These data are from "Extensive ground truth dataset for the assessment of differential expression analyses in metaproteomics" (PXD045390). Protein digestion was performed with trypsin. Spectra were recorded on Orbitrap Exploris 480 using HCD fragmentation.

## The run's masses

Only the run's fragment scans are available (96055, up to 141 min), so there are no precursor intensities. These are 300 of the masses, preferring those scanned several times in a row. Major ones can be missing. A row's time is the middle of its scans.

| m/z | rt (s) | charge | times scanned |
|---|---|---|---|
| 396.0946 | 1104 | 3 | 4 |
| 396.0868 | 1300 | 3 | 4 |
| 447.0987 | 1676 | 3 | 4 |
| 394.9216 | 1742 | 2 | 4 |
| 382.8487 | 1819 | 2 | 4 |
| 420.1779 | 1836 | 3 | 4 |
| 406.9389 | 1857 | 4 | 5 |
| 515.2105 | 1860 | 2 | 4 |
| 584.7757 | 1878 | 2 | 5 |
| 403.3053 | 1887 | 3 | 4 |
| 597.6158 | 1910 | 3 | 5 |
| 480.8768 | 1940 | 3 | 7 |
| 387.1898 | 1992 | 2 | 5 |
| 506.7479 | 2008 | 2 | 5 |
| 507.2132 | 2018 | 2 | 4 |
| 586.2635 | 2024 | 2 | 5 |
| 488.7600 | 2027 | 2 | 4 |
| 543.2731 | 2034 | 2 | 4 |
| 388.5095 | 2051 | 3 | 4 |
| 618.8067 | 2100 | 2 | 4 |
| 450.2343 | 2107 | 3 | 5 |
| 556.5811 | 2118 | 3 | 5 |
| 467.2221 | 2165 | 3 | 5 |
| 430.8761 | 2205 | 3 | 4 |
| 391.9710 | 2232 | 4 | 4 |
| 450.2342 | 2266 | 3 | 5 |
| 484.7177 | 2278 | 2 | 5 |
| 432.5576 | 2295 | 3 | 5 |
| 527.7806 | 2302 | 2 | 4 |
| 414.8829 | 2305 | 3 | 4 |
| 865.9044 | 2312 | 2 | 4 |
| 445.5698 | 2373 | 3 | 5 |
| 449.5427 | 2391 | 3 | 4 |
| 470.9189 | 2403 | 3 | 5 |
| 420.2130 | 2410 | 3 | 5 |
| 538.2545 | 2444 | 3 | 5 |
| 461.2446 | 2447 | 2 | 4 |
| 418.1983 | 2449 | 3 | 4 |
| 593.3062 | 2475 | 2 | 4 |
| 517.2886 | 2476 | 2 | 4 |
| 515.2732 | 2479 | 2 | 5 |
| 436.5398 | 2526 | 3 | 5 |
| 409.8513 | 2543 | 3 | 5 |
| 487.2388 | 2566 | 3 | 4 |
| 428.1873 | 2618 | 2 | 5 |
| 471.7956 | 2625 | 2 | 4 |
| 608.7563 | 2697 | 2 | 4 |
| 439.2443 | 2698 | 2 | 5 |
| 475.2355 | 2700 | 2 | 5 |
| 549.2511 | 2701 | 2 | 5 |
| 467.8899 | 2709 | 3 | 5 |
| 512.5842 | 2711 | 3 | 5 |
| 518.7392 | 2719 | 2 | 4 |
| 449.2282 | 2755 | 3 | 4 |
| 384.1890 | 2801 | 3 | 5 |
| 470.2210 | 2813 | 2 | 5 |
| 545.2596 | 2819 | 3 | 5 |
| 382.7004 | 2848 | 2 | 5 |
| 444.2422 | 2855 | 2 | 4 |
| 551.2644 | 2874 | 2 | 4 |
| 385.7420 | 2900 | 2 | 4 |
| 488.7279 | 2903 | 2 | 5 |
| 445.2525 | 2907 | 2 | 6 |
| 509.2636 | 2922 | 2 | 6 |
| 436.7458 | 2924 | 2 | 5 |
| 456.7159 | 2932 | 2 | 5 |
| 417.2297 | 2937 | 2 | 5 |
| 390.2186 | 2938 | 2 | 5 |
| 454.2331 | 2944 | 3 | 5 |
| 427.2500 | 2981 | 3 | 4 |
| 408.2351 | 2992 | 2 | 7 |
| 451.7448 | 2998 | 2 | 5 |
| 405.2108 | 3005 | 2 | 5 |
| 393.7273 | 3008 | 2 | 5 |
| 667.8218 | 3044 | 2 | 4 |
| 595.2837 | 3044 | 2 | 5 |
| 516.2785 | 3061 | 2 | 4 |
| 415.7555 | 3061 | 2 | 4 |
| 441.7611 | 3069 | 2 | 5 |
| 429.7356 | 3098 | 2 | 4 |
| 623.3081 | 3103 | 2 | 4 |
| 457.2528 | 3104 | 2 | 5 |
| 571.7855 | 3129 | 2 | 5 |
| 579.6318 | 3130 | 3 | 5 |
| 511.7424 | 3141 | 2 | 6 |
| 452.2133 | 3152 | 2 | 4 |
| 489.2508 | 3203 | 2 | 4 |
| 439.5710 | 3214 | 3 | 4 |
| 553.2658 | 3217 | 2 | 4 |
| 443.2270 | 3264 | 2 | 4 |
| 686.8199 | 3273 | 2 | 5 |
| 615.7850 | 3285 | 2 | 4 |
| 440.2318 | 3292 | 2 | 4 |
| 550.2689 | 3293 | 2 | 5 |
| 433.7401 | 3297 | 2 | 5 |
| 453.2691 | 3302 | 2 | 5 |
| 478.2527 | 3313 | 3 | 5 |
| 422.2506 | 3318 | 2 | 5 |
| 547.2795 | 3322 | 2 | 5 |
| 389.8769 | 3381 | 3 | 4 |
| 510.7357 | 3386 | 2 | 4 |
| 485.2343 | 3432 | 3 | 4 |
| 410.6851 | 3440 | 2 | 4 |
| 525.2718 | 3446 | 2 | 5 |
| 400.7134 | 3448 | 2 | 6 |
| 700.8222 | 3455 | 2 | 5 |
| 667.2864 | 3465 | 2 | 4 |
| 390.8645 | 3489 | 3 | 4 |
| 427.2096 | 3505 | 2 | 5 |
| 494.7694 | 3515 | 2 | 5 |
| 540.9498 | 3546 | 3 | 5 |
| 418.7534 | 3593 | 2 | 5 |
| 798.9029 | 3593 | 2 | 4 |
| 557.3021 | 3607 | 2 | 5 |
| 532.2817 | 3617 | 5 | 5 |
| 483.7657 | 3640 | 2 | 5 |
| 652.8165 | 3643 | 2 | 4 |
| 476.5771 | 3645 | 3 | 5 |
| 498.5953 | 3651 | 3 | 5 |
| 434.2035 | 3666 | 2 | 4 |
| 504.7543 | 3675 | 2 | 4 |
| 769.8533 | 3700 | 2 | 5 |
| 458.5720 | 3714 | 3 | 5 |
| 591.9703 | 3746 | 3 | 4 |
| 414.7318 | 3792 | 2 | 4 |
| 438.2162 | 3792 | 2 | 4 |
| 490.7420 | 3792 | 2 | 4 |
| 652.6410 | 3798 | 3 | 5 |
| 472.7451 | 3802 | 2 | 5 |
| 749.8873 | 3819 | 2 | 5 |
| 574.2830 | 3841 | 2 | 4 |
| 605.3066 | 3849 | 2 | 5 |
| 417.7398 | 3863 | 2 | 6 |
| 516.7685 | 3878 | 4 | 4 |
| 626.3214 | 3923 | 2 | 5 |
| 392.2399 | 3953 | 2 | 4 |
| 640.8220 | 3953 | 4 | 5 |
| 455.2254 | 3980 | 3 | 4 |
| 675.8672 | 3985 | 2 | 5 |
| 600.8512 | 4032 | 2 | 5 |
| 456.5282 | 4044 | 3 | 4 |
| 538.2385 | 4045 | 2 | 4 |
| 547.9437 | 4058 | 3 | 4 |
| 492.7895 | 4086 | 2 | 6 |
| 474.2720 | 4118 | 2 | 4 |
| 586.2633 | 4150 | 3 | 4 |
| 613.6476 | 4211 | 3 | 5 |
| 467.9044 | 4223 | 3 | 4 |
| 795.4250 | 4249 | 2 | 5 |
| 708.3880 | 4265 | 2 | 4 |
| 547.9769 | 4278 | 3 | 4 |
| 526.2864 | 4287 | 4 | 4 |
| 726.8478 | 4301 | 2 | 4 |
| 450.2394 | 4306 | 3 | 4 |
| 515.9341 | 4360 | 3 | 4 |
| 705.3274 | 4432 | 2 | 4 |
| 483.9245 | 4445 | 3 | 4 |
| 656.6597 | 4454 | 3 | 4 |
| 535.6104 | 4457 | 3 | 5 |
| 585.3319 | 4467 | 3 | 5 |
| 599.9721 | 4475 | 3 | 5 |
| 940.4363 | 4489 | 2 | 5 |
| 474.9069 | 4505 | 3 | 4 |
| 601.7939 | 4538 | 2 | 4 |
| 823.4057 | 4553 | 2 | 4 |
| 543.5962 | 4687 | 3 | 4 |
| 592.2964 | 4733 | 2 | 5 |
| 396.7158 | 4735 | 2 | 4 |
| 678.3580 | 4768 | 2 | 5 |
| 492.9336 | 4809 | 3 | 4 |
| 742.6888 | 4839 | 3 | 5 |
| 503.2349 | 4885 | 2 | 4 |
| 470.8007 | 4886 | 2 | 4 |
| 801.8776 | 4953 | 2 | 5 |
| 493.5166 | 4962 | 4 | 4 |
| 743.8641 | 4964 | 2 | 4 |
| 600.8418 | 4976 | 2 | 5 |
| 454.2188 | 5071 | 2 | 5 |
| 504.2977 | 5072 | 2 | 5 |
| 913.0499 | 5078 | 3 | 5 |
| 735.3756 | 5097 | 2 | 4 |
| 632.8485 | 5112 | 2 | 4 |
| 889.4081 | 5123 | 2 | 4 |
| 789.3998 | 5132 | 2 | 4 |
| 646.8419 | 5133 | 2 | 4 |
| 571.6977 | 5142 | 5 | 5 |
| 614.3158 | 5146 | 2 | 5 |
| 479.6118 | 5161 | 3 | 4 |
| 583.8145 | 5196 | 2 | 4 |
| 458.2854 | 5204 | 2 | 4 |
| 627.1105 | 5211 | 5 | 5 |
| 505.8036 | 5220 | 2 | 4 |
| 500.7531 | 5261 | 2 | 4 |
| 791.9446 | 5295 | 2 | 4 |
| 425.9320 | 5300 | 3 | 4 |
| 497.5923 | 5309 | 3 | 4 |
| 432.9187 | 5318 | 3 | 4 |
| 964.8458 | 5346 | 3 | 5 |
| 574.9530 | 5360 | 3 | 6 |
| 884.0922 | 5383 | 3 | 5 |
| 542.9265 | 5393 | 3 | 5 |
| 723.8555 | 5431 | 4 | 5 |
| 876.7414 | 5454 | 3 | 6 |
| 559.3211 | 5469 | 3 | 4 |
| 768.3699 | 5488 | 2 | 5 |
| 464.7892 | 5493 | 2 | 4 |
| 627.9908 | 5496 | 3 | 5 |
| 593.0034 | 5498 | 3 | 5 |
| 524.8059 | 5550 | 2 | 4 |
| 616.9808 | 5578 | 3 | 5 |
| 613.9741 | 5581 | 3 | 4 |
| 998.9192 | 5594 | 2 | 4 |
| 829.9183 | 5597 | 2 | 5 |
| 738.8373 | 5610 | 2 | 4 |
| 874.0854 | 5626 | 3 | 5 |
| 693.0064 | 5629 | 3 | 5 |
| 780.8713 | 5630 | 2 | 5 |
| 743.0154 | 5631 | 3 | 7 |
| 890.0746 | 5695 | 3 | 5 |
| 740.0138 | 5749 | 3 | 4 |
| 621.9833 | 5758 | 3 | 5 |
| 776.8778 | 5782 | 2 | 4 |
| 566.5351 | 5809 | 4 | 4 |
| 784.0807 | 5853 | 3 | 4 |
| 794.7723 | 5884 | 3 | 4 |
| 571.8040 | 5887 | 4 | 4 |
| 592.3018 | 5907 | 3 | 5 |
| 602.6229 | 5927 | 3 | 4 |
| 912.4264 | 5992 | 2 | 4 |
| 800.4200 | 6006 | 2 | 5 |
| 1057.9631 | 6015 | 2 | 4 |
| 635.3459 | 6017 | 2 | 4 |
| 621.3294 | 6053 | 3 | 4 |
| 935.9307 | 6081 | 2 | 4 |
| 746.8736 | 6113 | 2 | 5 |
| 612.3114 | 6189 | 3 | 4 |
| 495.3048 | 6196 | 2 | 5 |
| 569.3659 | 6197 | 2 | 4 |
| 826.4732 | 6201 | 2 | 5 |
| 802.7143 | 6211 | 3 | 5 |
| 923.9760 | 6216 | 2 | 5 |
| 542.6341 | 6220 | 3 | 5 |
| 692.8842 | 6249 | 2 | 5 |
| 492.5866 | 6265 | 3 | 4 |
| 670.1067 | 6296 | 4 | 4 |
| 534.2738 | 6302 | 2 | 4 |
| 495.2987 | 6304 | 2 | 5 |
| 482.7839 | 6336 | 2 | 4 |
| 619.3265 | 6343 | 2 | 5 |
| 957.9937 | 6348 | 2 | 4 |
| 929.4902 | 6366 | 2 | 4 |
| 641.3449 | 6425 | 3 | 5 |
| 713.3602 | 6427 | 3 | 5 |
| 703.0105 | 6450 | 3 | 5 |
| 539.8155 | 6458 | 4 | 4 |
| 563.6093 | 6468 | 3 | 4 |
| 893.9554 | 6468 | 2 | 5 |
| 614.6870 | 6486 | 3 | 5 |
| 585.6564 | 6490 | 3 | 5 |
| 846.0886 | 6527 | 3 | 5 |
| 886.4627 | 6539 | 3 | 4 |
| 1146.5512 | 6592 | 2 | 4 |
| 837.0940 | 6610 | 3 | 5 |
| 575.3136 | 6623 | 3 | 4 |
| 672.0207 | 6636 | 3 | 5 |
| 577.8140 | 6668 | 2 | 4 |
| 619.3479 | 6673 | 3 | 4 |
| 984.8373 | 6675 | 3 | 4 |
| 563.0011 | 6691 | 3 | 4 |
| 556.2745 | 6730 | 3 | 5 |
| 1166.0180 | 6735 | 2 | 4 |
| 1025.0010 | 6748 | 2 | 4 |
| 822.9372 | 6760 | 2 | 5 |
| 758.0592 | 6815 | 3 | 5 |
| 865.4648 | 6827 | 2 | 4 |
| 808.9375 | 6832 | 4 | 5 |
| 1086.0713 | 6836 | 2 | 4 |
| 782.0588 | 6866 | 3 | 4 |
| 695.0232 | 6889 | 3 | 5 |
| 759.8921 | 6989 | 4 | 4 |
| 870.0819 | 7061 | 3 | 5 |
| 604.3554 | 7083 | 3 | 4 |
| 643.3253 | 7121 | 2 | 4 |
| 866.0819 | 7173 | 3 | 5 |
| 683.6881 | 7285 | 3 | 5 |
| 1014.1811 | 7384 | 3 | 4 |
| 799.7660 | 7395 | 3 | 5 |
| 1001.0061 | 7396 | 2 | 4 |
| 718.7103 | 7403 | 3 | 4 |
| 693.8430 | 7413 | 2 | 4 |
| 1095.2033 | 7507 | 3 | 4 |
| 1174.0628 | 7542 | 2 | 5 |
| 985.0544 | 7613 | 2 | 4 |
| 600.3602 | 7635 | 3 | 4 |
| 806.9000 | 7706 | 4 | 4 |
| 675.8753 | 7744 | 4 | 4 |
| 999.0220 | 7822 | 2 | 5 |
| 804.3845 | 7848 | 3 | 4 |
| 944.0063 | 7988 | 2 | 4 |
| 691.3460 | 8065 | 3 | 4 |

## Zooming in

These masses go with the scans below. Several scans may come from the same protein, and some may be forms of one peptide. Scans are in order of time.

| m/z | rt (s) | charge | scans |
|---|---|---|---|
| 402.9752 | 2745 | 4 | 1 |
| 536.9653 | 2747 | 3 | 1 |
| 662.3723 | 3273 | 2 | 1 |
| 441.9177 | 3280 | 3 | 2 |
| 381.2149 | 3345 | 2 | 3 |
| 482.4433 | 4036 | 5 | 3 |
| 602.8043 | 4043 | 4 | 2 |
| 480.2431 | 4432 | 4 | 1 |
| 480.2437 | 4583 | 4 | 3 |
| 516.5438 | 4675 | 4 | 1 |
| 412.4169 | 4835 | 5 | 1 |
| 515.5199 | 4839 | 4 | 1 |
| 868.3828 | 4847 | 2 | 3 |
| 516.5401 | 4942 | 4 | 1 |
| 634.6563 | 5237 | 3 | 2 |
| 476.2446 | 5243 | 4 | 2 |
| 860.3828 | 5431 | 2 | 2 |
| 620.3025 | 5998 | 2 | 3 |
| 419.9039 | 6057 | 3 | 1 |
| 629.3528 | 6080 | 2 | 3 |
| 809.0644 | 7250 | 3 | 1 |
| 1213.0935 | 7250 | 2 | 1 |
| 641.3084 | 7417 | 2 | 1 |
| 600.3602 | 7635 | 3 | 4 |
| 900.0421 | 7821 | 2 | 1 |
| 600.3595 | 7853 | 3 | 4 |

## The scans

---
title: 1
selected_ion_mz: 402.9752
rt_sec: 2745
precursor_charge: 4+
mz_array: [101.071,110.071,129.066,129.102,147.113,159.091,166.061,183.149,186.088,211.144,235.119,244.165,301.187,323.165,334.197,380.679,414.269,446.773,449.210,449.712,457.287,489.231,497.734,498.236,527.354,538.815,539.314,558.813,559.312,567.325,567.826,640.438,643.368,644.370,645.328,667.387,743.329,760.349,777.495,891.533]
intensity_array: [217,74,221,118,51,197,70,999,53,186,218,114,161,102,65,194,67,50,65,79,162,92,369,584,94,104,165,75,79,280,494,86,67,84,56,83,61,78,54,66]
What each peak is: 667.39 [y7], 334.20 [y7 2+], 101.07 [imm. Q]
First choice: ERDAQLTKPPGALGR
Confidence: 0.60
Other candidates: something else (confidence 0.40)
From: Nicotinate-nucleotide--dimethylbenzimidazole phosphoribosyltransferase (cobT, Q1MFK4, Rhizobium johnstonii), if the peptide is right
Likely also present: AGGQNHILLGPK [z=3] - 129.07 [b2], 147.11 [y1], 186.09 [b3], 244.17 [y2], 301.19 [y3], 414.27 [y4], 527.35 [y5], 640.44 [y6], 777.50 [y7]

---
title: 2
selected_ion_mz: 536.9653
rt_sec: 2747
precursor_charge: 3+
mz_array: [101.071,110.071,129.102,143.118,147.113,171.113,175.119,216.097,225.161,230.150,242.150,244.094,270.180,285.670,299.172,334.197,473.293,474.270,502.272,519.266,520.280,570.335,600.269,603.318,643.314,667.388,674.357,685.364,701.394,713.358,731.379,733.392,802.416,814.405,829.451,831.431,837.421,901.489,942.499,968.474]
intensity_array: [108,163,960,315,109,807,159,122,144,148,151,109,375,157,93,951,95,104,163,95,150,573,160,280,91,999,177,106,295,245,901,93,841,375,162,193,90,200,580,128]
What each peak is: 175.12 [y1], 570.34 [y6], 285.67 [y6 2+], 667.39 [y7], 334.20 [y7 2+], 600.27 [b5], 713.36 [b6], 814.41 [b7], 942.50 [b8], 520.28 [b9 2+], 685.36 [a6], 242.15 [int(GAL)], 299.17 [int(GALG)], 101.07 [imm. Q]
First choice: ERDAQLTKPPGALGR
Confidence: 0.90
From: Nicotinate-nucleotide--dimethylbenzimidazole phosphoribosyltransferase (cobT, Q1MFK4, Rhizobium johnstonii)
Likely also present: VAVAGATGNVGR [z=2] - 171.11 [b2], 270.18 [b3], 502.27 [y5], 603.32 [y6], 674.36 [y7], 731.38 [y8], 802.42 [y9], 901.49 [y10]

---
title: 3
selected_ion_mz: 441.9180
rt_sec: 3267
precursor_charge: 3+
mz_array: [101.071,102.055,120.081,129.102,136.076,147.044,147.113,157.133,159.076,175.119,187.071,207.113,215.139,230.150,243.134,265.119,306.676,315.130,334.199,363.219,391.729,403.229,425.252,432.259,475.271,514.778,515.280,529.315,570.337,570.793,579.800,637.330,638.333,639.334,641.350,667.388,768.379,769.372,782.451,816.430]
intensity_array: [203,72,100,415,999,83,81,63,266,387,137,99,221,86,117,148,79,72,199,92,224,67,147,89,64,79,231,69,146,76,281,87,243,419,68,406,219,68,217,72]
Relative to scan 2, this peptide measures about 285.14 Da lighter. Recurring here: scan 2's y1, y6, y7 and y7 2+. Shifted by that mass: that scan's b5 to 315.13 (b3 here).
What each peak is: 175.12 [y1], 570.34 [y6], 667.39 [y7], 334.20 [y7 2+], 187.07 [b2], 315.13 [b3], 159.08 [a2], 101.07 [imm. Q]
First choice: DAQLTKPPGALGR
Confidence: 0.90
From: Nicotinate-nucleotide--dimethylbenzimidazole phosphoribosyltransferase (cobT, Q1MFK4, Rhizobium johnstonii)

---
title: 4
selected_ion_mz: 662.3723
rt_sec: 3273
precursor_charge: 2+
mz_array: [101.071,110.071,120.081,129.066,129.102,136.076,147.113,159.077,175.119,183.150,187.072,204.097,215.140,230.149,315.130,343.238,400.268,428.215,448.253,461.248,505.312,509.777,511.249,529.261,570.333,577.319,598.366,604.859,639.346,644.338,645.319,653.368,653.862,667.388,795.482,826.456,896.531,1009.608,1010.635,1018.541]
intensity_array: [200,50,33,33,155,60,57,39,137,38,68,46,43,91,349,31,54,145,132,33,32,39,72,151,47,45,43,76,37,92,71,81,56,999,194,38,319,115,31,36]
The same neutral mass as scan 3, at another charge and at about the same time. The peaks in common include that scan's b2, b3, y1, y6 and y7.
What each peak is: 175.12 [y1], 570.33 [y6], 667.39 [y7], 795.48 [y8], 896.53 [y9], 1009.61 [y10], 505.31 [y10 2+], 604.86 [y12 2+], 187.07 [b2], 315.13 [b3], 428.22 [b4], 529.26 [b5], 511.25 [b5-H2O], 639.35 [b6-H2O], 159.08 [a2], 653.37 [p-H2O 2+], 653.86 [p-NH3 2+], 129.07 [int(GA)], 215.14 [int(LT)], 230.15 [int(TK)], 101.07 [imm. Q]
First choice: DAQLTKPPGALGR
Confidence: 0.99
From: Nicotinate-nucleotide--dimethylbenzimidazole phosphoribosyltransferase (cobT, Q1MFK4, Rhizobium johnstonii)

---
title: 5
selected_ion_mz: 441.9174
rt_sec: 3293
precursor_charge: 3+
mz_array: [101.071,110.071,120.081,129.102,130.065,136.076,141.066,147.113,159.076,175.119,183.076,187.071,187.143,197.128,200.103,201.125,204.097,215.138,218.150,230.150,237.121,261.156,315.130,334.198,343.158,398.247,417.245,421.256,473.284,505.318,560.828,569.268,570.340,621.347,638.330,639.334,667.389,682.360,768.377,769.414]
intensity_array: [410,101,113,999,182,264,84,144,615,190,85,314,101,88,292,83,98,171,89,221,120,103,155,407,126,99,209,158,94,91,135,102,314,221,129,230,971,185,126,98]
The same neutral mass as scan 4, at another charge and at about the same time. The peaks in common include that scan's b2, b3, y1, y6, y7 and y10 2+.
What each peak is: 175.12 [y1], 473.28 [y5], 570.34 [y6], 667.39 [y7], 334.20 [y7 2+], 398.25 [y8 2+], 505.32 [y10 2+], 187.07 [b2], 315.13 [b3], 560.83 [y11-NH3 2+], 159.08 [a2], 187.14 [int(LT-CO)], 197.13 [int(LT-H2O)], 200.10 [int(AQ)], 215.14 [int(LT)], 230.15 [int(TK)], 101.07 [imm. Q]
First choice: DAQLTKPPGALGR
Confidence: 0.99
From: Nicotinate-nucleotide--dimethylbenzimidazole phosphoribosyltransferase (cobT, Q1MFK4, Rhizobium johnstonii)

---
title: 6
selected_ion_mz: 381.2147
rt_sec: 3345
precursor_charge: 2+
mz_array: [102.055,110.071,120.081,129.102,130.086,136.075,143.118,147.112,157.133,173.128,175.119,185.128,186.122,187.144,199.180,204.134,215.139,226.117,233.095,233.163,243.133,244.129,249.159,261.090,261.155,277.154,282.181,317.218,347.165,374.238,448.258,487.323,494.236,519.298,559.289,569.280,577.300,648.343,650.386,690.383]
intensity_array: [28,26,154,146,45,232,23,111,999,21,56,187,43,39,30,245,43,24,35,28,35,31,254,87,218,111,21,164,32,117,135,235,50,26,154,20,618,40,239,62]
What each peak is: 147.11 [y1], 204.13 [y2], 317.22 [y3], 448.26 [y4], 577.30 [y5], 690.38 [y6], 185.13 [b2], 129.10 [y1-H2O], 130.09 [y1-NH3], 186.12 [y2-H2O], 559.29 [y5-H2O], 157.13 [a2], 215.14 [int(IE-CO)], 233.10 [int(EM-CO)], 243.13 [int(IE)], 261.09 [int(EM)], 102.06 [imm. E]
First choice: AIEMLGK
Confidence: 0.98
From: Nicotinate-nucleotide--dimethylbenzimidazole phosphoribosyltransferase (cobT, Q1MFK4, Rhizobium johnstonii)

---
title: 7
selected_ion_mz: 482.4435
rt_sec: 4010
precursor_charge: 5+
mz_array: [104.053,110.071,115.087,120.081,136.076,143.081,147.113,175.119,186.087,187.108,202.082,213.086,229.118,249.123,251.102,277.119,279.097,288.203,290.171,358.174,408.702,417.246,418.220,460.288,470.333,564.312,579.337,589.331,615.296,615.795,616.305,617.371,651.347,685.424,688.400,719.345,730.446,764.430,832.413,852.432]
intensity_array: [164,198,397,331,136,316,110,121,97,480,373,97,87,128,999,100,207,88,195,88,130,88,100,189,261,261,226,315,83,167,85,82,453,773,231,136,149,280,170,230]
What each peak is: 175.12 [y1], 288.20 [y2], 579.34 [y5], 290.17 [y5 2+], 852.43 [y8], 143.08 [b2], 115.09 [a2], 110.07 [imm. H]
First choice: AANPSALDHC[Carbamidomethyl]LIGHVSGEPGHLR
Confidence: 0.60
Other candidates: something else (confidence 0.40)
From: Nicotinate-nucleotide--dimethylbenzimidazole phosphoribosyltransferase (cobT, Q1MFK4, Rhizobium johnstonii), if the peptide is right

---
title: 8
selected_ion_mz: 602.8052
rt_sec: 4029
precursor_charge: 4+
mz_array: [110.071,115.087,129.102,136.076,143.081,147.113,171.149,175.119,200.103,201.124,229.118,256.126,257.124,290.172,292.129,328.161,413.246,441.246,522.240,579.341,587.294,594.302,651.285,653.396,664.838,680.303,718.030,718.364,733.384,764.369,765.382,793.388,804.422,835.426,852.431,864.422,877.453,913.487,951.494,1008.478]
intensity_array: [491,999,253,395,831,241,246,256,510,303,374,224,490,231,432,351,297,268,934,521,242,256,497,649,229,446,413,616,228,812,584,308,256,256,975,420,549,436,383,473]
What each peak is: 175.12 [y1], 579.34 [y5], 290.17 [y5 2+], 852.43 [y8], 951.49 [y9], 718.03 [y20 3+], 143.08 [b2], 257.12 [b3], 115.09 [a2], 110.07 [imm. H], 718.36 [y20 3+ 13C]
First choice: AANPSALDHC[Carbamidomethyl]LIGHVSGEPGHLR
Confidence: 0.90
From: Nicotinate-nucleotide--dimethylbenzimidazole phosphoribosyltransferase (cobT, Q1MFK4, Rhizobium johnstonii)

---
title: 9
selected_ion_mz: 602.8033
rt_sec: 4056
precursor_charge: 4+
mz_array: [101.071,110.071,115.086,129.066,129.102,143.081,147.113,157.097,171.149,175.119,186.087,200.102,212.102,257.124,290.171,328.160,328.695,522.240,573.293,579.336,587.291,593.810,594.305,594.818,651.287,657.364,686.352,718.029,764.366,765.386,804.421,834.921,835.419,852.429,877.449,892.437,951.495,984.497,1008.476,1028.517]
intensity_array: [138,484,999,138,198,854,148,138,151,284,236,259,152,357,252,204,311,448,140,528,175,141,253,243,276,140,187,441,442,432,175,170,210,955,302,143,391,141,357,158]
Same precursor as scan 8 and at about the same time. Shared peaks include scan 8's b2, b3, y1, y5, y5 2+, y8, y9 and y20 3+.
What each peak is: 175.12 [y1], 579.34 [y5], 290.17 [y5 2+], 852.43 [y8], 951.50 [y9], 573.29 [y11 2+], 834.92 [y15 2+], 892.44 [y16 2+], 984.50 [y18 2+], 718.03 [y20 3+], 143.08 [b2], 257.12 [b3], 115.09 [a2], 186.09 [int(AN)], 212.10 [int(NP)], 110.07 [imm. H], 835.42 [y15 2+ 13C]
First choice: AANPSALDHC[Carbamidomethyl]LIGHVSGEPGHLR
Confidence: 0.99
From: Nicotinate-nucleotide--dimethylbenzimidazole phosphoribosyltransferase (cobT, Q1MFK4, Rhizobium johnstonii)
Likely also present: AGAQLLEPM[Oxidation]MK [z=2] - 129.07 [b2], 147.11 [y1], 200.10 [b3], 328.16 [b4], 522.24 [y4], 651.29 [y5], 764.37 [y6], 877.45 [y7]

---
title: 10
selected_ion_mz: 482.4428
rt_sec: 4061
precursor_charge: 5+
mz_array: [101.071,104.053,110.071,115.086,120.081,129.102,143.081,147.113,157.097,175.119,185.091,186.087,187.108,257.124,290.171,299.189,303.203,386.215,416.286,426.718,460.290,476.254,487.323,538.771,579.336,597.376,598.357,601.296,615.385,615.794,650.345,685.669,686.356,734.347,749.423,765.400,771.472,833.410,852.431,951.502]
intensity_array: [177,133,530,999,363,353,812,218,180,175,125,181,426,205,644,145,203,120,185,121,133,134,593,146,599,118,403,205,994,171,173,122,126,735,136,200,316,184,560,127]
Same neutral mass as scan 9, at another charge and at about the same time. Shared peaks include scan 9's b2, b3, y1, y5, y5 2+, y8 and y9.
What each peak is: 175.12 [y1], 579.34 [y5], 290.17 [y5 2+], 765.40 [y7], 852.43 [y8], 426.72 [y8 2+], 951.50 [y9], 476.25 [y9 2+], 143.08 [b2], 257.12 [b3], 115.09 [a2], 157.10 [int(PS-CO)], 185.09 [int(PS)], 186.09 [int(AN)], 187.11 [int(VS)], 110.07 [imm. H]
First choice: AANPSALDHC[Carbamidomethyl]LIGHVSGEPGHLR
Confidence: 0.90
From: Nicotinate-nucleotide--dimethylbenzimidazole phosphoribosyltransferase (cobT, Q1MFK4, Rhizobium johnstonii)
Likely also present: NDKFTAGVQALGVK [z=3] - 147.11 [y1], 303.20 [y3], 416.29 [y4], 487.32 [y5], 615.39 [y6], 734.35 [b7], 771.47 [y8], 833.41 [b8]

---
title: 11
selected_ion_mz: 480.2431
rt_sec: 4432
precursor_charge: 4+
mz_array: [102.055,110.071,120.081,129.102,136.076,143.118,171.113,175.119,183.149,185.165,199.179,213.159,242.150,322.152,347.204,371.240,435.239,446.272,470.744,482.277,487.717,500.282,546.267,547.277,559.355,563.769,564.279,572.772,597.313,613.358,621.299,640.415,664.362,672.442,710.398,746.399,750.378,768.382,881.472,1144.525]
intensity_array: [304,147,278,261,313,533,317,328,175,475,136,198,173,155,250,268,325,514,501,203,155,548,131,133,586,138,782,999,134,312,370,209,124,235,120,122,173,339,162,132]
What each peak is: 175.12 [y1], 322.15 [y2], 435.24 [y3], 564.28 [y4], 171.11 [b2], 242.15 [b3], 572.77 [b11 2+], 621.30 [b12 2+], 371.24 [y3-CH4SO], 500.28 [y4-CH4SO], 546.27 [y4-H2O], 563.77 [b11-H2O 2+], 143.12 [a2], 102.06 [imm. E], 110.07 [imm. H]
First choice: AVALHGDHLDDPLEIM[Oxidation]R
Confidence: 0.99
From: Nicotinate-nucleotide--dimethylbenzimidazole phosphoribosyltransferase (cobT, Q1MFK4, Rhizobium johnstonii)
Likely also present: EKNIDPAILVTAR [z=3] - 347.20 [y3], 446.27 [y4], 559.36 [y5], 672.44 [y6], 881.47 [b8]

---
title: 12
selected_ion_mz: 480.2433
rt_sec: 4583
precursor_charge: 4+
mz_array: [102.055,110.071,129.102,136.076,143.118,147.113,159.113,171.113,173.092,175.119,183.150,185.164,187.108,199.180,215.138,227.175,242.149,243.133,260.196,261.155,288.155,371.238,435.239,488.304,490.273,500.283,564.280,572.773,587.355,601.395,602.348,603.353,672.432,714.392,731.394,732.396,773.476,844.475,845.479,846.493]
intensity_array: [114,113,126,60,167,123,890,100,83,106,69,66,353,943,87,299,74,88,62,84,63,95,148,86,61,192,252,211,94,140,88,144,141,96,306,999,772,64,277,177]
Same precursor as scan 11, but 3 min later. The peaks in common include that scan's b2, b3, b11 2+, y1, y3 and y4.
What each peak is: 175.12 [y1], 435.24 [y3], 564.28 [y4], 171.11 [b2], 242.15 [b3], 572.77 [b11 2+], 371.24 [y3-CH4SO], 500.28 [y4-CH4SO], 143.12 [a2], 102.06 [imm. E], 110.07 [imm. H]
First choice: AVALHGDHLDDPLEIM[Oxidation]R
Confidence: 0.90
From: Nicotinate-nucleotide--dimethylbenzimidazole phosphoribosyltransferase (cobT, Q1MFK4, Rhizobium johnstonii)

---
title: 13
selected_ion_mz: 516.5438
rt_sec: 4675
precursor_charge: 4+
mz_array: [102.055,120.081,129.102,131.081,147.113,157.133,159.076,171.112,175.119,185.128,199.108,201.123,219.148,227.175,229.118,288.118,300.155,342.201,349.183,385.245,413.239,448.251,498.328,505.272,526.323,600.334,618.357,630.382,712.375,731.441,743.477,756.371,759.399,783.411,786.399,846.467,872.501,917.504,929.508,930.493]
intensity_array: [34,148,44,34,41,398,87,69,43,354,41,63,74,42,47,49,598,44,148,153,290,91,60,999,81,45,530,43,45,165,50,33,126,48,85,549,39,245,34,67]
What each peak is: 147.11 [y1], 712.38 [y7], 783.41 [y8], 199.11 [b2], 129.10 [y1-H2O], 171.11 [a2], 120.08 [imm. F]
First choice: TPAVNRPLVAIFAGNHGVTK isolated at M+1
Confidence: 0.85
Other candidates: TPAVN[Deamidated]RPLVAIFAGNHGVTK (confidence 0.05)
The 1 Da shift has two readings: isotope or deamidation.
From: Nicotinate-nucleotide--dimethylbenzimidazole phosphoribosyltransferase (cobT, Q1MFK4, Rhizobium johnstonii)

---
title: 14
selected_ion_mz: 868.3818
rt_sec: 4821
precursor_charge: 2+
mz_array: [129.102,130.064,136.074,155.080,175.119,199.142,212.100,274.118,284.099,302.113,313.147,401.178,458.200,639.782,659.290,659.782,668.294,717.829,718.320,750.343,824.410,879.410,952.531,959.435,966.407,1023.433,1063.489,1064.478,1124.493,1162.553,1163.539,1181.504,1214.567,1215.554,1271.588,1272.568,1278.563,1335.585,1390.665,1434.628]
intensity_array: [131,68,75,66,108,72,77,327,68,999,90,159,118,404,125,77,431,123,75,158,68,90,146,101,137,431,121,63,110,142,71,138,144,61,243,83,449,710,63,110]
What each peak is: 175.12 [y1], 750.34 [y6], 966.41 [y8], 1023.43 [y9], 1124.49 [y10], 1181.50 [y11], 1278.56 [y12], 639.78 [y12 2+], 1335.59 [y13], 668.29 [y13 2+], 1434.63 [y14], 717.83 [y14 2+], 302.11 [b2], 401.18 [b3], 458.20 [b4], 959.44 [y9-CH4SO], 1214.57 [y12-CH4SO], 1271.59 [y13-CH4SO], 659.29 [y13-H2O 2+], 659.78 [y13-NH3 2+], 284.10 [b2-H2O], 274.12 [a2], 155.08 [int(GP)], 212.10 [int(GPG)], 313.15 [int(GPGT)]
First choice: DWVGPGTGSEGEM[Oxidation]LER
Confidence: 0.99
From: Nicotinate-nucleotide--dimethylbenzimidazole phosphoribosyltransferase (cobT, Q1MFK4, Rhizobium johnstonii)

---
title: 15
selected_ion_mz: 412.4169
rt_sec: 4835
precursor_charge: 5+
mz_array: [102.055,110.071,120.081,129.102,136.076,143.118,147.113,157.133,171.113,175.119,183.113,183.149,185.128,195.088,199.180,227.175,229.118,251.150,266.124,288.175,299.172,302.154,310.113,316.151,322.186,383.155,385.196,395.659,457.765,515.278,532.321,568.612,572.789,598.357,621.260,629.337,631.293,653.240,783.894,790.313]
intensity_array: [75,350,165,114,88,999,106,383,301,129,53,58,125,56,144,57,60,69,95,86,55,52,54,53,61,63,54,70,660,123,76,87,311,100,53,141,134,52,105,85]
What each peak is: 175.12 [y1], 288.18 [y4 2+], 457.77 [y7 2+], 515.28 [y8 2+], 572.79 [y9 2+], 629.34 [y10 2+], 783.89 [y13 2+], 568.61 [y14 3+], 171.11 [b2], 143.12 [a2], 157.13 [int(AL-CO)], 185.13 [int(AL)], 195.09 [int(HG)], 229.12 [int(LD)], 251.15 [int(LH)], 310.11 [int(HGD)], 322.19 [int(ALH)], 102.06 [imm. E], 110.07 [imm. H]
First choice: AVALHGDHLDDPLEIMRR
Confidence: 0.99
From: Nicotinate-nucleotide--dimethylbenzimidazole phosphoribosyltransferase (cobT, Q1MFK4, Rhizobium johnstonii)

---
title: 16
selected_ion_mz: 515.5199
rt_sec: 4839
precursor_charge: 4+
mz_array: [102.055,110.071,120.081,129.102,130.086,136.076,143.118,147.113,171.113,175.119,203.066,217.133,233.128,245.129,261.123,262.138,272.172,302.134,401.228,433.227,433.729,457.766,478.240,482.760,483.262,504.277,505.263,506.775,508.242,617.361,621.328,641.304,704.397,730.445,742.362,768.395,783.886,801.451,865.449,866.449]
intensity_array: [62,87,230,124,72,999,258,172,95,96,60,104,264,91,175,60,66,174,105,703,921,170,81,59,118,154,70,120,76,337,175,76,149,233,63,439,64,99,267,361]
What each peak is: 175.12 [y1], 457.77 [y7 2+], 783.89 [y13 2+], 171.11 [b2], 742.36 [b14 2+], 143.12 [a2], 102.06 [imm. E], 110.07 [imm. H]
First choice: AVALHGDHLDDPLEIMRR isolated at M+1
Confidence: 0.90
From: Nicotinate-nucleotide--dimethylbenzimidazole phosphoribosyltransferase (cobT, Q1MFK4, Rhizobium johnstonii)

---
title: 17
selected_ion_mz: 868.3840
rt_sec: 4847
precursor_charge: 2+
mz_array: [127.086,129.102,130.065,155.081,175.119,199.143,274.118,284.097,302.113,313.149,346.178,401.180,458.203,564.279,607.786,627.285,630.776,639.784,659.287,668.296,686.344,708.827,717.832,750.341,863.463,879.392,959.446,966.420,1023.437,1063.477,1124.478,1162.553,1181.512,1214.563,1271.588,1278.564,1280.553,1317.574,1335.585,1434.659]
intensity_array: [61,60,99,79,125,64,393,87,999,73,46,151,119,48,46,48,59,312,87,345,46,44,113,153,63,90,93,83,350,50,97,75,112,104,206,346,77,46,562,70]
Same precursor as scan 14 and at about the same time. The peaks in common include scan 14's y10, y11, y12, y12 2+, y13, y13 2+, y14 and y14 2+.
What each peak is: 175.12 [y1], 564.28 [y4], 750.34 [y6], 879.39 [y7], 966.42 [y8], 1023.44 [y9], 1124.48 [y10], 1181.51 [y11], 1278.56 [y12], 639.78 [y12 2+], 1335.59 [y13], 668.30 [y13 2+], 1434.66 [y14], 717.83 [y14 2+], 302.11 [b2], 401.18 [b3], 458.20 [b4], 686.34 [y6-CH4SO], 959.45 [y9-CH4SO], 1214.56 [y12-CH4SO], 607.79 [y12-CH4SO 2+], 630.78 [y12-H2O 2+], 1271.59 [y13-CH4SO], 1317.57 [y13-H2O], 659.29 [y13-H2O 2+], 708.83 [y14-H2O 2+], 274.12 [a2], 127.09 [int(GP-CO)], 155.08 [int(GP)], 313.15 [int(GPGT)]
First choice: DWVGPGTGSEGEM[Oxidation]LER
Confidence: 0.99
From: Nicotinate-nucleotide--dimethylbenzimidazole phosphoribosyltransferase (cobT, Q1MFK4, Rhizobium johnstonii)

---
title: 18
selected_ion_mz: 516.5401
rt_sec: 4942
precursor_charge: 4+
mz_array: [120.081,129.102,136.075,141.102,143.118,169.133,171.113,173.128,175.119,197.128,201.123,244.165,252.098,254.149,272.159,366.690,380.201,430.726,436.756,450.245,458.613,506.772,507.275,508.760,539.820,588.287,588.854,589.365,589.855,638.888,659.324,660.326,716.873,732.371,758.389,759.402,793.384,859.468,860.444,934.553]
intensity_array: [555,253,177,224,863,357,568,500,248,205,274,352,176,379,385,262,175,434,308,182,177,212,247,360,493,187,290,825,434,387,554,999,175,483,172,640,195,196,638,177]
What each peak is: -
First choice: none found

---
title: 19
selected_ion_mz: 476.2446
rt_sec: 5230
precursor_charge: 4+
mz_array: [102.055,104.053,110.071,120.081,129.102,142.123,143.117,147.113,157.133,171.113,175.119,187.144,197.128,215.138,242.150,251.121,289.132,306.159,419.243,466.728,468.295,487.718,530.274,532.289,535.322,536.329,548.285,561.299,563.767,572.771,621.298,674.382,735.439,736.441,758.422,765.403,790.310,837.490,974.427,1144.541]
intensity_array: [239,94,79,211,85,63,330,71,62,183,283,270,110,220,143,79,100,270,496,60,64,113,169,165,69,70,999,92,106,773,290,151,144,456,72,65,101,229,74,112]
Compared with scan 11, the neutral mass is about 15.99 Da lighter. Shared peaks include scan 11's b2, b3, b11 2+, b12 2+ and y1. Moved by the same mass: scan 11's y2 to 306.16, y3 to 419.24, y4 to 548.29.
What each peak is: 175.12 [y1], 306.16 [y2], 419.24 [y3], 548.29 [y4], 758.42 [y6], 171.11 [b2], 242.15 [b3], 1144.54 [b11], 572.77 [b11 2+], 621.30 [b12 2+], 289.13 [y2-NH3], 530.27 [y4-H2O], 563.77 [b11-H2O 2+], 143.12 [a2], 102.06 [imm. E], 104.05 [imm. M], 110.07 [imm. H]
First choice: AVALHGDHLDDPLEIMR
Confidence: 0.99
From: Nicotinate-nucleotide--dimethylbenzimidazole phosphoribosyltransferase (cobT, Q1MFK4, Rhizobium johnstonii)

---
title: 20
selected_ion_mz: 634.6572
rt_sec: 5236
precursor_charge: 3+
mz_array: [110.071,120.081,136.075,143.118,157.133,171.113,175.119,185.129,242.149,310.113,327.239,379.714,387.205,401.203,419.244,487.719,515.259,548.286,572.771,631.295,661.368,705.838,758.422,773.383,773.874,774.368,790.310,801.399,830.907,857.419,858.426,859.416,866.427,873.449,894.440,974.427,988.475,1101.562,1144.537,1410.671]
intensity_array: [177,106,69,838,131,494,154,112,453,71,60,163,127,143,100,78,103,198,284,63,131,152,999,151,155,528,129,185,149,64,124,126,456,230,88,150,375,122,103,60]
Same neutral mass as scan 19, in a different charge state and at about the same time. Shared peaks include that scan's b2, b3, b11, b11 2+, y1, y3, y4 and y6.
What each peak is: 175.12 [y1], 419.24 [y3], 548.29 [y4], 661.37 [y5], 758.42 [y6], 379.71 [y6 2+], 873.45 [y7], 988.48 [y8], 1101.56 [y9], 1410.67 [y12], 705.84 [y12 2+], 774.37 [y13 2+], 830.91 [y14 2+], 866.43 [y15 2+], 171.11 [b2], 242.15 [b3], 801.40 [b8], 401.20 [b8 2+], 515.26 [b10 2+], 1144.54 [b11], 572.77 [b11 2+], 857.42 [y15-H2O 2+], 143.12 [a2], 157.13 [int(AL-CO)], 185.13 [int(AL)], 310.11 [int(HGD)], 110.07 [imm. H]
First choice: AVALHGDHLDDPLEIMR
Confidence: 0.99
From: Nicotinate-nucleotide--dimethylbenzimidazole phosphoribosyltransferase (cobT, Q1MFK4, Rhizobium johnstonii)

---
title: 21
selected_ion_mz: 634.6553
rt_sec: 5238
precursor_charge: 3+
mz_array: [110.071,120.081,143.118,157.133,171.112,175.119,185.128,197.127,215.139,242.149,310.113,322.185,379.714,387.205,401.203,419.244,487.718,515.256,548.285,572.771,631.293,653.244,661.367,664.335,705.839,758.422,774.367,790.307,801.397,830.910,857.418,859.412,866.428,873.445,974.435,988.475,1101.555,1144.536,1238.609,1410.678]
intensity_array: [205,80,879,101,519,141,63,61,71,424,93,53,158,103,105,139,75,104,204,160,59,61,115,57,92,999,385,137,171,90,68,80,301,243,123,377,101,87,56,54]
The same neutral mass as scan 19, in a different charge state and at about the same time. Recurring here: that scan's b2, b3, b11, b11 2+, y1, y3, y4 and y6.
What each peak is: 175.12 [y1], 419.24 [y3], 548.29 [y4], 661.37 [y5], 758.42 [y6], 379.71 [y6 2+], 873.45 [y7], 988.48 [y8], 1101.56 [y9], 1238.61 [y10], 705.84 [y12 2+], 774.37 [y13 2+], 830.91 [y14 2+], 866.43 [y15 2+], 171.11 [b2], 242.15 [b3], 664.34 [b7], 801.40 [b8], 401.20 [b8 2+], 515.26 [b10 2+], 1144.54 [b11], 572.77 [b11 2+], 322.19 [y5-H2O 2+], 857.42 [y15-H2O 2+], 143.12 [a2], 157.13 [int(AL-CO)], 185.13 [int(AL)], 310.11 [int(HGD)], 110.07 [imm. H]
First choice: AVALHGDHLDDPLEIMR
Confidence: 0.99
From: Nicotinate-nucleotide--dimethylbenzimidazole phosphoribosyltransferase (cobT, Q1MFK4, Rhizobium johnstonii)

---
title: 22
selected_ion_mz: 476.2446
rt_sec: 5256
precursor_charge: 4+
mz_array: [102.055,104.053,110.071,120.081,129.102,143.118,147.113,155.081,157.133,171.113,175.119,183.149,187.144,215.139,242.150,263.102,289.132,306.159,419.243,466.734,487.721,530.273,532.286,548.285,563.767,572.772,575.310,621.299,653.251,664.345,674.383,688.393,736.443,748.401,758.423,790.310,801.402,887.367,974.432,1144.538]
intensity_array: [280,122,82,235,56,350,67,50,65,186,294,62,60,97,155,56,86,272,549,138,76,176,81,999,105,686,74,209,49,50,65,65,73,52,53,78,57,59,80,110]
Same precursor as scan 19 and at about the same time. The peaks in common include that scan's b11, b11 2+, b12 2+, y1, y2, y3, y4 and y6.
What each peak is: 175.12 [y1], 306.16 [y2], 419.24 [y3], 548.29 [y4], 758.42 [y6], 171.11 [b2], 242.15 [b3], 664.35 [b7], 801.40 [b8], 1144.54 [b11], 572.77 [b11 2+], 621.30 [b12 2+], 289.13 [y2-NH3], 530.27 [y4-H2O], 563.77 [b11-H2O 2+], 143.12 [a2], 102.06 [imm. E], 104.05 [imm. M], 110.07 [imm. H]
First choice: AVALHGDHLDDPLEIMR
Confidence: 0.99
From: Nicotinate-nucleotide--dimethylbenzimidazole phosphoribosyltransferase (cobT, Q1MFK4, Rhizobium johnstonii)

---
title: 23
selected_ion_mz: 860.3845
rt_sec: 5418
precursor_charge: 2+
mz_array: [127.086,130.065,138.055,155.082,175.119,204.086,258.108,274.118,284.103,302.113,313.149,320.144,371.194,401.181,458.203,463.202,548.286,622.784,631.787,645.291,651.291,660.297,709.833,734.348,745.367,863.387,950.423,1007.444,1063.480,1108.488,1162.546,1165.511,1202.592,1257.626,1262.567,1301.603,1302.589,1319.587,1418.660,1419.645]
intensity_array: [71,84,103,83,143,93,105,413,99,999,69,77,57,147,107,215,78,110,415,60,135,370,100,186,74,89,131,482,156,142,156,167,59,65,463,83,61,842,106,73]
Relative to scan 14, this peptide measures about 15.99 Da lighter. Shared peaks include that scan's b2, b3, b4 and y1. Shifted by that mass: scan 14's y6 to 734.35, y8 to 950.42, y9 to 1007.44, y10 to 1108.49, y11 to 1165.51.
What each peak is: 175.12 [y1], 548.29 [y4], 734.35 [y6], 863.39 [y7], 950.42 [y8], 1007.44 [y9], 1108.49 [y10], 1165.51 [y11], 1262.57 [y12], 631.79 [y12 2+], 1319.59 [y13], 660.30 [y13 2+], 1418.66 [y14], 709.83 [y14 2+], 302.11 [b2], 401.18 [b3], 458.20 [b4], 622.78 [y12-H2O 2+], 651.29 [y13-H2O 2+], 284.10 [b2-H2O], 274.12 [a2], 127.09 [int(GP-CO)], 155.08 [int(GP)], 313.15 [int(GPGT)]
First choice: DWVGPGTGSEGEMLER
Confidence: 0.99
From: Nicotinate-nucleotide--dimethylbenzimidazole phosphoribosyltransferase (cobT, Q1MFK4, Rhizobium johnstonii)

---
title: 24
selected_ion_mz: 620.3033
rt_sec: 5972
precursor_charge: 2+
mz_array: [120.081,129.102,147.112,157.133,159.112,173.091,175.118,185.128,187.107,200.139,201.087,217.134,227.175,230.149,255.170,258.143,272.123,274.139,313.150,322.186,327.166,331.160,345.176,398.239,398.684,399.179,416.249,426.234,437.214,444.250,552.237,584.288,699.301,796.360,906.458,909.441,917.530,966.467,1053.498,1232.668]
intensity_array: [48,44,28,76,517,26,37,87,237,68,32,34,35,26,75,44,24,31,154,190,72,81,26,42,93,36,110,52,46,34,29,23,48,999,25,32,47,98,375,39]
What each peak is: 175.12 [y1], 322.19 [y2], 437.21 [y3], 552.24 [y4], 699.30 [y5], 796.36 [y6], 398.68 [y6 2+], 909.44 [y7], 966.47 [y8], 1053.50 [y9], 187.11 [b2], 274.14 [b3], 331.16 [b4], 313.15 [b4-H2O], 426.23 [b5-H2O], 159.11 [a2], 258.14 [int(SGL)], 120.08 [imm. F]
First choice: SVSGLPFDDFR
Confidence: 0.99
From: Nicotinate-nucleotide--dimethylbenzimidazole phosphoribosyltransferase (cobT, Q1MFK4, Rhizobium johnstonii)

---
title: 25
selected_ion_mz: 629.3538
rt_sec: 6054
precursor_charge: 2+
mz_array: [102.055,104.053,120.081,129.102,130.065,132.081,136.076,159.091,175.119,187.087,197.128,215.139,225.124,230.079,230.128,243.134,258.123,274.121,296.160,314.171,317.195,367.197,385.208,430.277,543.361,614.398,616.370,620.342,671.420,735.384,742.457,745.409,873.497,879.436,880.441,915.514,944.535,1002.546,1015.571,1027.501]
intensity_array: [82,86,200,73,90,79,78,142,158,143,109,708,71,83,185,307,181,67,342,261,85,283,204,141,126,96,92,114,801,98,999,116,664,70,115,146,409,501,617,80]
What each peak is: 175.12 [y1], 317.20 [y3], 430.28 [y4], 543.36 [y5], 614.40 [y6], 671.42 [y7], 742.46 [y8], 873.50 [y9], 944.54 [y10], 1015.57 [y11], 243.13 [b2], 314.17 [b3], 385.21 [b4], 225.12 [b2-H2O], 296.16 [b3-H2O], 367.20 [b4-H2O], 102.06 [a1], 215.14 [a2], 620.34 [p-H2O 2+], 274.12 [int(AAM)], 104.05 [imm. M]
First choice: EIAAMAGAILAAR
Confidence: 0.99
From: Nicotinate-nucleotide--dimethylbenzimidazole phosphoribosyltransferase (cobT, Q1MFK4, Rhizobium johnstonii)
Likely also present: AWSGLEGLDLAK [z=2] - 258.12 [b2], 616.37 [y6], 745.41 [y7], 915.51 [y9], 1002.55 [y10]

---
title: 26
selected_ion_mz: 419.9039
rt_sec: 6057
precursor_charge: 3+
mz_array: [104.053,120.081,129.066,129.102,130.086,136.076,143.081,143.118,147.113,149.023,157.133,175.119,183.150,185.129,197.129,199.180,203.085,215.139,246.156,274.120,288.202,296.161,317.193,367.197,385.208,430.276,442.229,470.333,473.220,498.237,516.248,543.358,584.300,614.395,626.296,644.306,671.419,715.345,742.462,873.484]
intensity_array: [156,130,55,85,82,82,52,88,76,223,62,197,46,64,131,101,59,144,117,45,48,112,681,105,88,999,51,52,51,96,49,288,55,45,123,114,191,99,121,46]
Same neutral mass as scan 25, at another charge and at about the same time. Shared peaks include that scan's b4, y1, y3, y4, y5, y6, y7 and y8.
What each peak is: 175.12 [y1], 246.16 [y2], 317.19 [y3], 430.28 [y4], 543.36 [y5], 614.40 [y6], 671.42 [y7], 742.46 [y8], 385.21 [b4], 516.25 [b5], 644.31 [b7], 715.35 [b8], 296.16 [b3-H2O], 367.20 [b4-H2O], 498.24 [b5-H2O], 626.30 [b7-H2O], 215.14 [a2], 129.07 [int(AG)], 143.08 [int(AA)], 157.13 [int(IA-CO)], 185.13 [int(IA)], 203.09 [int(AM)], 274.12 [int(AAM)], 104.05 [imm. M]
First choice: EIAAMAGAILAAR
Confidence: 0.99
From: Nicotinate-nucleotide--dimethylbenzimidazole phosphoribosyltransferase (cobT, Q1MFK4, Rhizobium johnstonii)

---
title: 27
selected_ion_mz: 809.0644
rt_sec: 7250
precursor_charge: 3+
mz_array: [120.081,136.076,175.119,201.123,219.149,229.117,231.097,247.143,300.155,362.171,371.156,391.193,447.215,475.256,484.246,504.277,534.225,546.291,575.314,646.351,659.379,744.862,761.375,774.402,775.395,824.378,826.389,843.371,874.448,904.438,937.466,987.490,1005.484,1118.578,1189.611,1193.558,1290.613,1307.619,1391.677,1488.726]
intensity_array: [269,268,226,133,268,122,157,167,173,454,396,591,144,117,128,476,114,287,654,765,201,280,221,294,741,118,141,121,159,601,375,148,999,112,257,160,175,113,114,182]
What each peak is: 175.12 [y1], 391.19 [y3], 504.28 [y4], 575.31 [y5], 646.35 [y6], 775.40 [y7], 904.44 [y8], 1005.48 [y9], 1118.58 [y10], 1290.61 [y12], 1391.68 [y13], 1488.73 [y14], 744.86 [y14 2+], 826.39 [y15 2+], 247.14 [b2], 362.17 [b3], 475.26 [b4], 546.29 [b5], 659.38 [b6], 774.40 [b7], 937.47 [b8], 1307.62 [b12], 219.15 [a2], 201.12 [int(LS)], 229.12 [int(DL)], 231.10 [int(TE)], 300.16 [int(DLA)], 371.16 [int(PTGD)], 120.08 [imm. F], 136.08 [imm. Y]
First choice: VFDLALDYPTGDITEEAALSER
Confidence: 0.99
From: Nicotinate-nucleotide--dimethylbenzimidazole phosphoribosyltransferase (cobT, Q1MFK4, Rhizobium johnstonii)

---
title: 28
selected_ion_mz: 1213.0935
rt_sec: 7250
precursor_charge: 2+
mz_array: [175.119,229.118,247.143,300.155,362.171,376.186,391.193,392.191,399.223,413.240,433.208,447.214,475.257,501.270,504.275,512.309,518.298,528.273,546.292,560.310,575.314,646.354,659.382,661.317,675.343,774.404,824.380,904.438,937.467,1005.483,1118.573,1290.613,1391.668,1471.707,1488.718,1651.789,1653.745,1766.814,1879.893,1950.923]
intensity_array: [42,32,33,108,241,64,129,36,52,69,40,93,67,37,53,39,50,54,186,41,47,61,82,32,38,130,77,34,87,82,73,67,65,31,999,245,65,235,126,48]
The same neutral mass as scan 27, in a different charge state and at about the same time. Recurring here: scan 27's y5, y6, y8, y9, y10, y12, y13 and y14.
What each peak is: 175.12 [y1], 391.19 [y3], 504.28 [y4], 575.31 [y5], 646.35 [y6], 904.44 [y8], 1005.48 [y9], 1118.57 [y10], 1290.61 [y12], 1391.67 [y13], 1488.72 [y14], 1651.79 [y15], 1766.81 [y16], 1879.89 [y17], 1950.92 [y18], 247.14 [b2], 362.17 [b3], 475.26 [b4], 546.29 [b5], 659.38 [b6], 774.40 [b7], 937.47 [b8], 1471.71 [y14-NH3], 518.30 [a5], 229.12 [int(DL)], 300.16 [int(DLA)], 376.19 [int(FDL)], 413.24 [int(DLAL)]
First choice: VFDLALDYPTGDITEEAALSER
Confidence: 0.99
From: Nicotinate-nucleotide--dimethylbenzimidazole phosphoribosyltransferase (cobT, Q1MFK4, Rhizobium johnstonii)

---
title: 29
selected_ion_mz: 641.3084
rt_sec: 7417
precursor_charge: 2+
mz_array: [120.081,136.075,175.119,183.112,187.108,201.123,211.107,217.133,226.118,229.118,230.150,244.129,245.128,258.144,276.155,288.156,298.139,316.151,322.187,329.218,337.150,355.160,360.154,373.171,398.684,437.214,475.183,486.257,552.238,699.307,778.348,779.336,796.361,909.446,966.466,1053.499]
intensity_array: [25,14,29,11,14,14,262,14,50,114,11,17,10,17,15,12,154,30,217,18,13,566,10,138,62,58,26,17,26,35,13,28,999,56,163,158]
Relative to scan 24, this peptide measures about 42.01 Da heavier. The peaks in common include scan 24's y3, y4, y5, y6, y6 2+, y7, y8 and y9. Shifted by that mass: scan 24's b2 to 229.12, b3 to 316.15, b4 to 373.17.
What each peak is: 175.12 [y1], 322.19 [y2], 437.21 [y3], 552.24 [y4], 699.31 [y5], 796.36 [y6], 398.68 [y6 2+], 909.45 [y7], 966.47 [y8], 1053.50 [y9], 229.12 [b2], 316.15 [b3], 373.17 [b4], 486.26 [b5], 778.35 [y6-H2O], 779.34 [y6-NH3], 211.11 [b2-H2O], 298.14 [b3-H2O], 355.16 [b4-H2O], 201.12 [a2], 288.16 [a3], 187.11 [int(VS)], 217.13 [int(PF-CO)], 226.12 [int(VSG-H2O)], 244.13 [int(VSG)], 245.13 [int(PF)], 258.14 [int(SGL)], 360.15 [int(PFD)], 475.18 [int(PFDD)], 120.08 [imm. F]
First choice: [Acetyl]-SVSGLPFDDFR
Confidence: 0.99
From: Nicotinate-nucleotide--dimethylbenzimidazole phosphoribosyltransferase (cobT, Q1MFK4, Rhizobium johnstonii)

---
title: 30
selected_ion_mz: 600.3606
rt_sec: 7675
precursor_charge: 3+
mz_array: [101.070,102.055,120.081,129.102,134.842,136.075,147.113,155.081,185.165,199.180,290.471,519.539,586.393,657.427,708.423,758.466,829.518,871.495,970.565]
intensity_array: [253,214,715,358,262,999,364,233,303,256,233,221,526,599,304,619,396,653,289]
What each peak is: 147.11 [y1], 586.39 [y6], 657.43 [y7], 758.47 [y8], 829.52 [y9], 708.42 [b7], 871.50 [b8], 970.57 [b9], 129.10 [y1-H2O], 136.08 [imm. Y]
First choice: IPVLIDGYVATAAAAILK
Confidence: 0.90
From: Nicotinate-nucleotide--dimethylbenzimidazole phosphoribosyltransferase (cobT, Q1MFK4, Rhizobium johnstonii)

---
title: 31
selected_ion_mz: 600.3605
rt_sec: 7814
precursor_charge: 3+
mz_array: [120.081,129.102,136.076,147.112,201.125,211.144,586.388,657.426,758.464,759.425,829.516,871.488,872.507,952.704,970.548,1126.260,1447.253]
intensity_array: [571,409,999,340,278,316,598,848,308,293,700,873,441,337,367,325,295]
The same precursor as scan 30, but 2 min later. Shared peaks include scan 30's b8, b9, y1, y6, y7, y8 and y9.
What each peak is: 147.11 [y1], 586.39 [y6], 657.43 [y7], 758.46 [y8], 829.52 [y9], 211.14 [b2], 871.49 [b8], 970.55 [b9], 129.10 [y1-H2O], 136.08 [imm. Y]
First choice: IPVLIDGYVATAAAAILK
Confidence: 0.90
From: Nicotinate-nucleotide--dimethylbenzimidazole phosphoribosyltransferase (cobT, Q1MFK4, Rhizobium johnstonii)

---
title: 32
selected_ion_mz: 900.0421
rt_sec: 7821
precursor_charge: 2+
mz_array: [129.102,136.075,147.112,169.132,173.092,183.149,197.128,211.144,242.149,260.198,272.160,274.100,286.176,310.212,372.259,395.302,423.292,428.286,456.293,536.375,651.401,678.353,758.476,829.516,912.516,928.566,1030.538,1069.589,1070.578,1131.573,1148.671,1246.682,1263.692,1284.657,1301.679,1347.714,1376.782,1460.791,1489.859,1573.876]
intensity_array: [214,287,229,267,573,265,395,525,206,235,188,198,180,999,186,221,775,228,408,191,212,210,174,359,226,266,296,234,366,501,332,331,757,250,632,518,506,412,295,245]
The same neutral mass as scan 30, in a different charge state, but 2 min later. Shared peaks include that scan's y1, y8 and y9.
What each peak is: 147.11 [y1], 260.20 [y2], 758.48 [y8], 829.52 [y9], 928.57 [y10], 1148.67 [y12], 1263.69 [y13], 1376.78 [y14], 1489.86 [y15], 211.14 [b2], 310.21 [b3], 423.29 [b4], 536.38 [b5], 651.40 [b6], 129.10 [y1-H2O], 1246.68 [y13-NH3], 183.15 [a2], 395.30 [a4], 169.13 [int(PV-CO)], 197.13 [int(PV)], 272.16 [int(VAT)], 136.08 [imm. Y]
First choice: IPVLIDGYVATAAAAILK
Confidence: 0.99
From: Nicotinate-nucleotide--dimethylbenzimidazole phosphoribosyltransferase (cobT, Q1MFK4, Rhizobium johnstonii)
Likely also present: TALQNAASVASLLITTEAM[Oxidation]IAELPKK [z=3] - 173.09 [b2], 286.18 [b3], 372.26 [y3], 1347.71 [y12], 1460.79 [y13], 1573.88 [y14]

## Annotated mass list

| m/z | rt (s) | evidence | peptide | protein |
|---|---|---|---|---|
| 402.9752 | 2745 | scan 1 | ERDAQLTKPPGALGR (uncertain) | cobT, if the peptide is right |
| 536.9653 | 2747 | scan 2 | ERDAQLTKPPGALGR | cobT |
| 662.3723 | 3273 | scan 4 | DAQLTKPPGALGR | cobT |
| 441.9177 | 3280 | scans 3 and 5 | DAQLTKPPGALGR | cobT |
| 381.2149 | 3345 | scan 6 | AIEMLGK | cobT |
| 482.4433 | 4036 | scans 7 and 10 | AANPSALDHC[Carbamidomethyl]LIGHVSGEPGHLR | cobT |
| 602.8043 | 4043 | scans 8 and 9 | AANPSALDHC[Carbamidomethyl]LIGHVSGEPGHLR | cobT |
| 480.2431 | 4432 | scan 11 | AVALHGDHLDDPLEIM[Oxidation]R | cobT |
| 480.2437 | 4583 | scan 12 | AVALHGDHLDDPLEIM[Oxidation]R | cobT |
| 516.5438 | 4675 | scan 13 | TPAVNRPLVAIFAGNHGVTK isolated at M+1 | cobT |
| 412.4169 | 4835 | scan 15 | AVALHGDHLDDPLEIMRR | cobT |
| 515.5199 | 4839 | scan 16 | AVALHGDHLDDPLEIMRR isolated at M+1 | cobT |
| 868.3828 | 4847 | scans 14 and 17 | DWVGPGTGSEGEM[Oxidation]LER | cobT |
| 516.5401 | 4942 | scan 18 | unknown | - |
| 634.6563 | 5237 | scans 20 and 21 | AVALHGDHLDDPLEIMR | cobT |
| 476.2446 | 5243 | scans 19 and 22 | AVALHGDHLDDPLEIMR | cobT |
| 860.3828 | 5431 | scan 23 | DWVGPGTGSEGEMLER | cobT |
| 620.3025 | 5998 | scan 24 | SVSGLPFDDFR | cobT |
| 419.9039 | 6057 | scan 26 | EIAAMAGAILAAR | cobT |
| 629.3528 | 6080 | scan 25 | EIAAMAGAILAAR | cobT |
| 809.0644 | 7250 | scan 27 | VFDLALDYPTGDITEEAALSER | cobT |
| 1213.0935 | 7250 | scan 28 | VFDLALDYPTGDITEEAALSER | cobT |
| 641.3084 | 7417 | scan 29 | [Acetyl]-SVSGLPFDDFR | cobT |
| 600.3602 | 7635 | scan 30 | IPVLIDGYVATAAAAILK | cobT |
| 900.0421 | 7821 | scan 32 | IPVLIDGYVATAAAAILK | cobT |
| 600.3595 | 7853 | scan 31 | IPVLIDGYVATAAAAILK | cobT |

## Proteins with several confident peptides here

- Scans 2, 3, 4, 5, 6, 8, 9, 10, 11, 12, 13, 14, 15, 16, 17, 19, 20, 21, 22, 23, 24, 25, 26, 27, 28, 29, 30, 31 and 32: 12 peptides of Nicotinate-nucleotide--dimethylbenzimidazole phosphoribosyltransferase (cobT, Q1MFK4, Rhizobium johnstonii). These scans cover residues 2-12, 31-45, 60-79, 117-138, 185-200, 208-225, 230-242 and 246-293 of its 338 residues. Scans 1 and 7 may belong here too.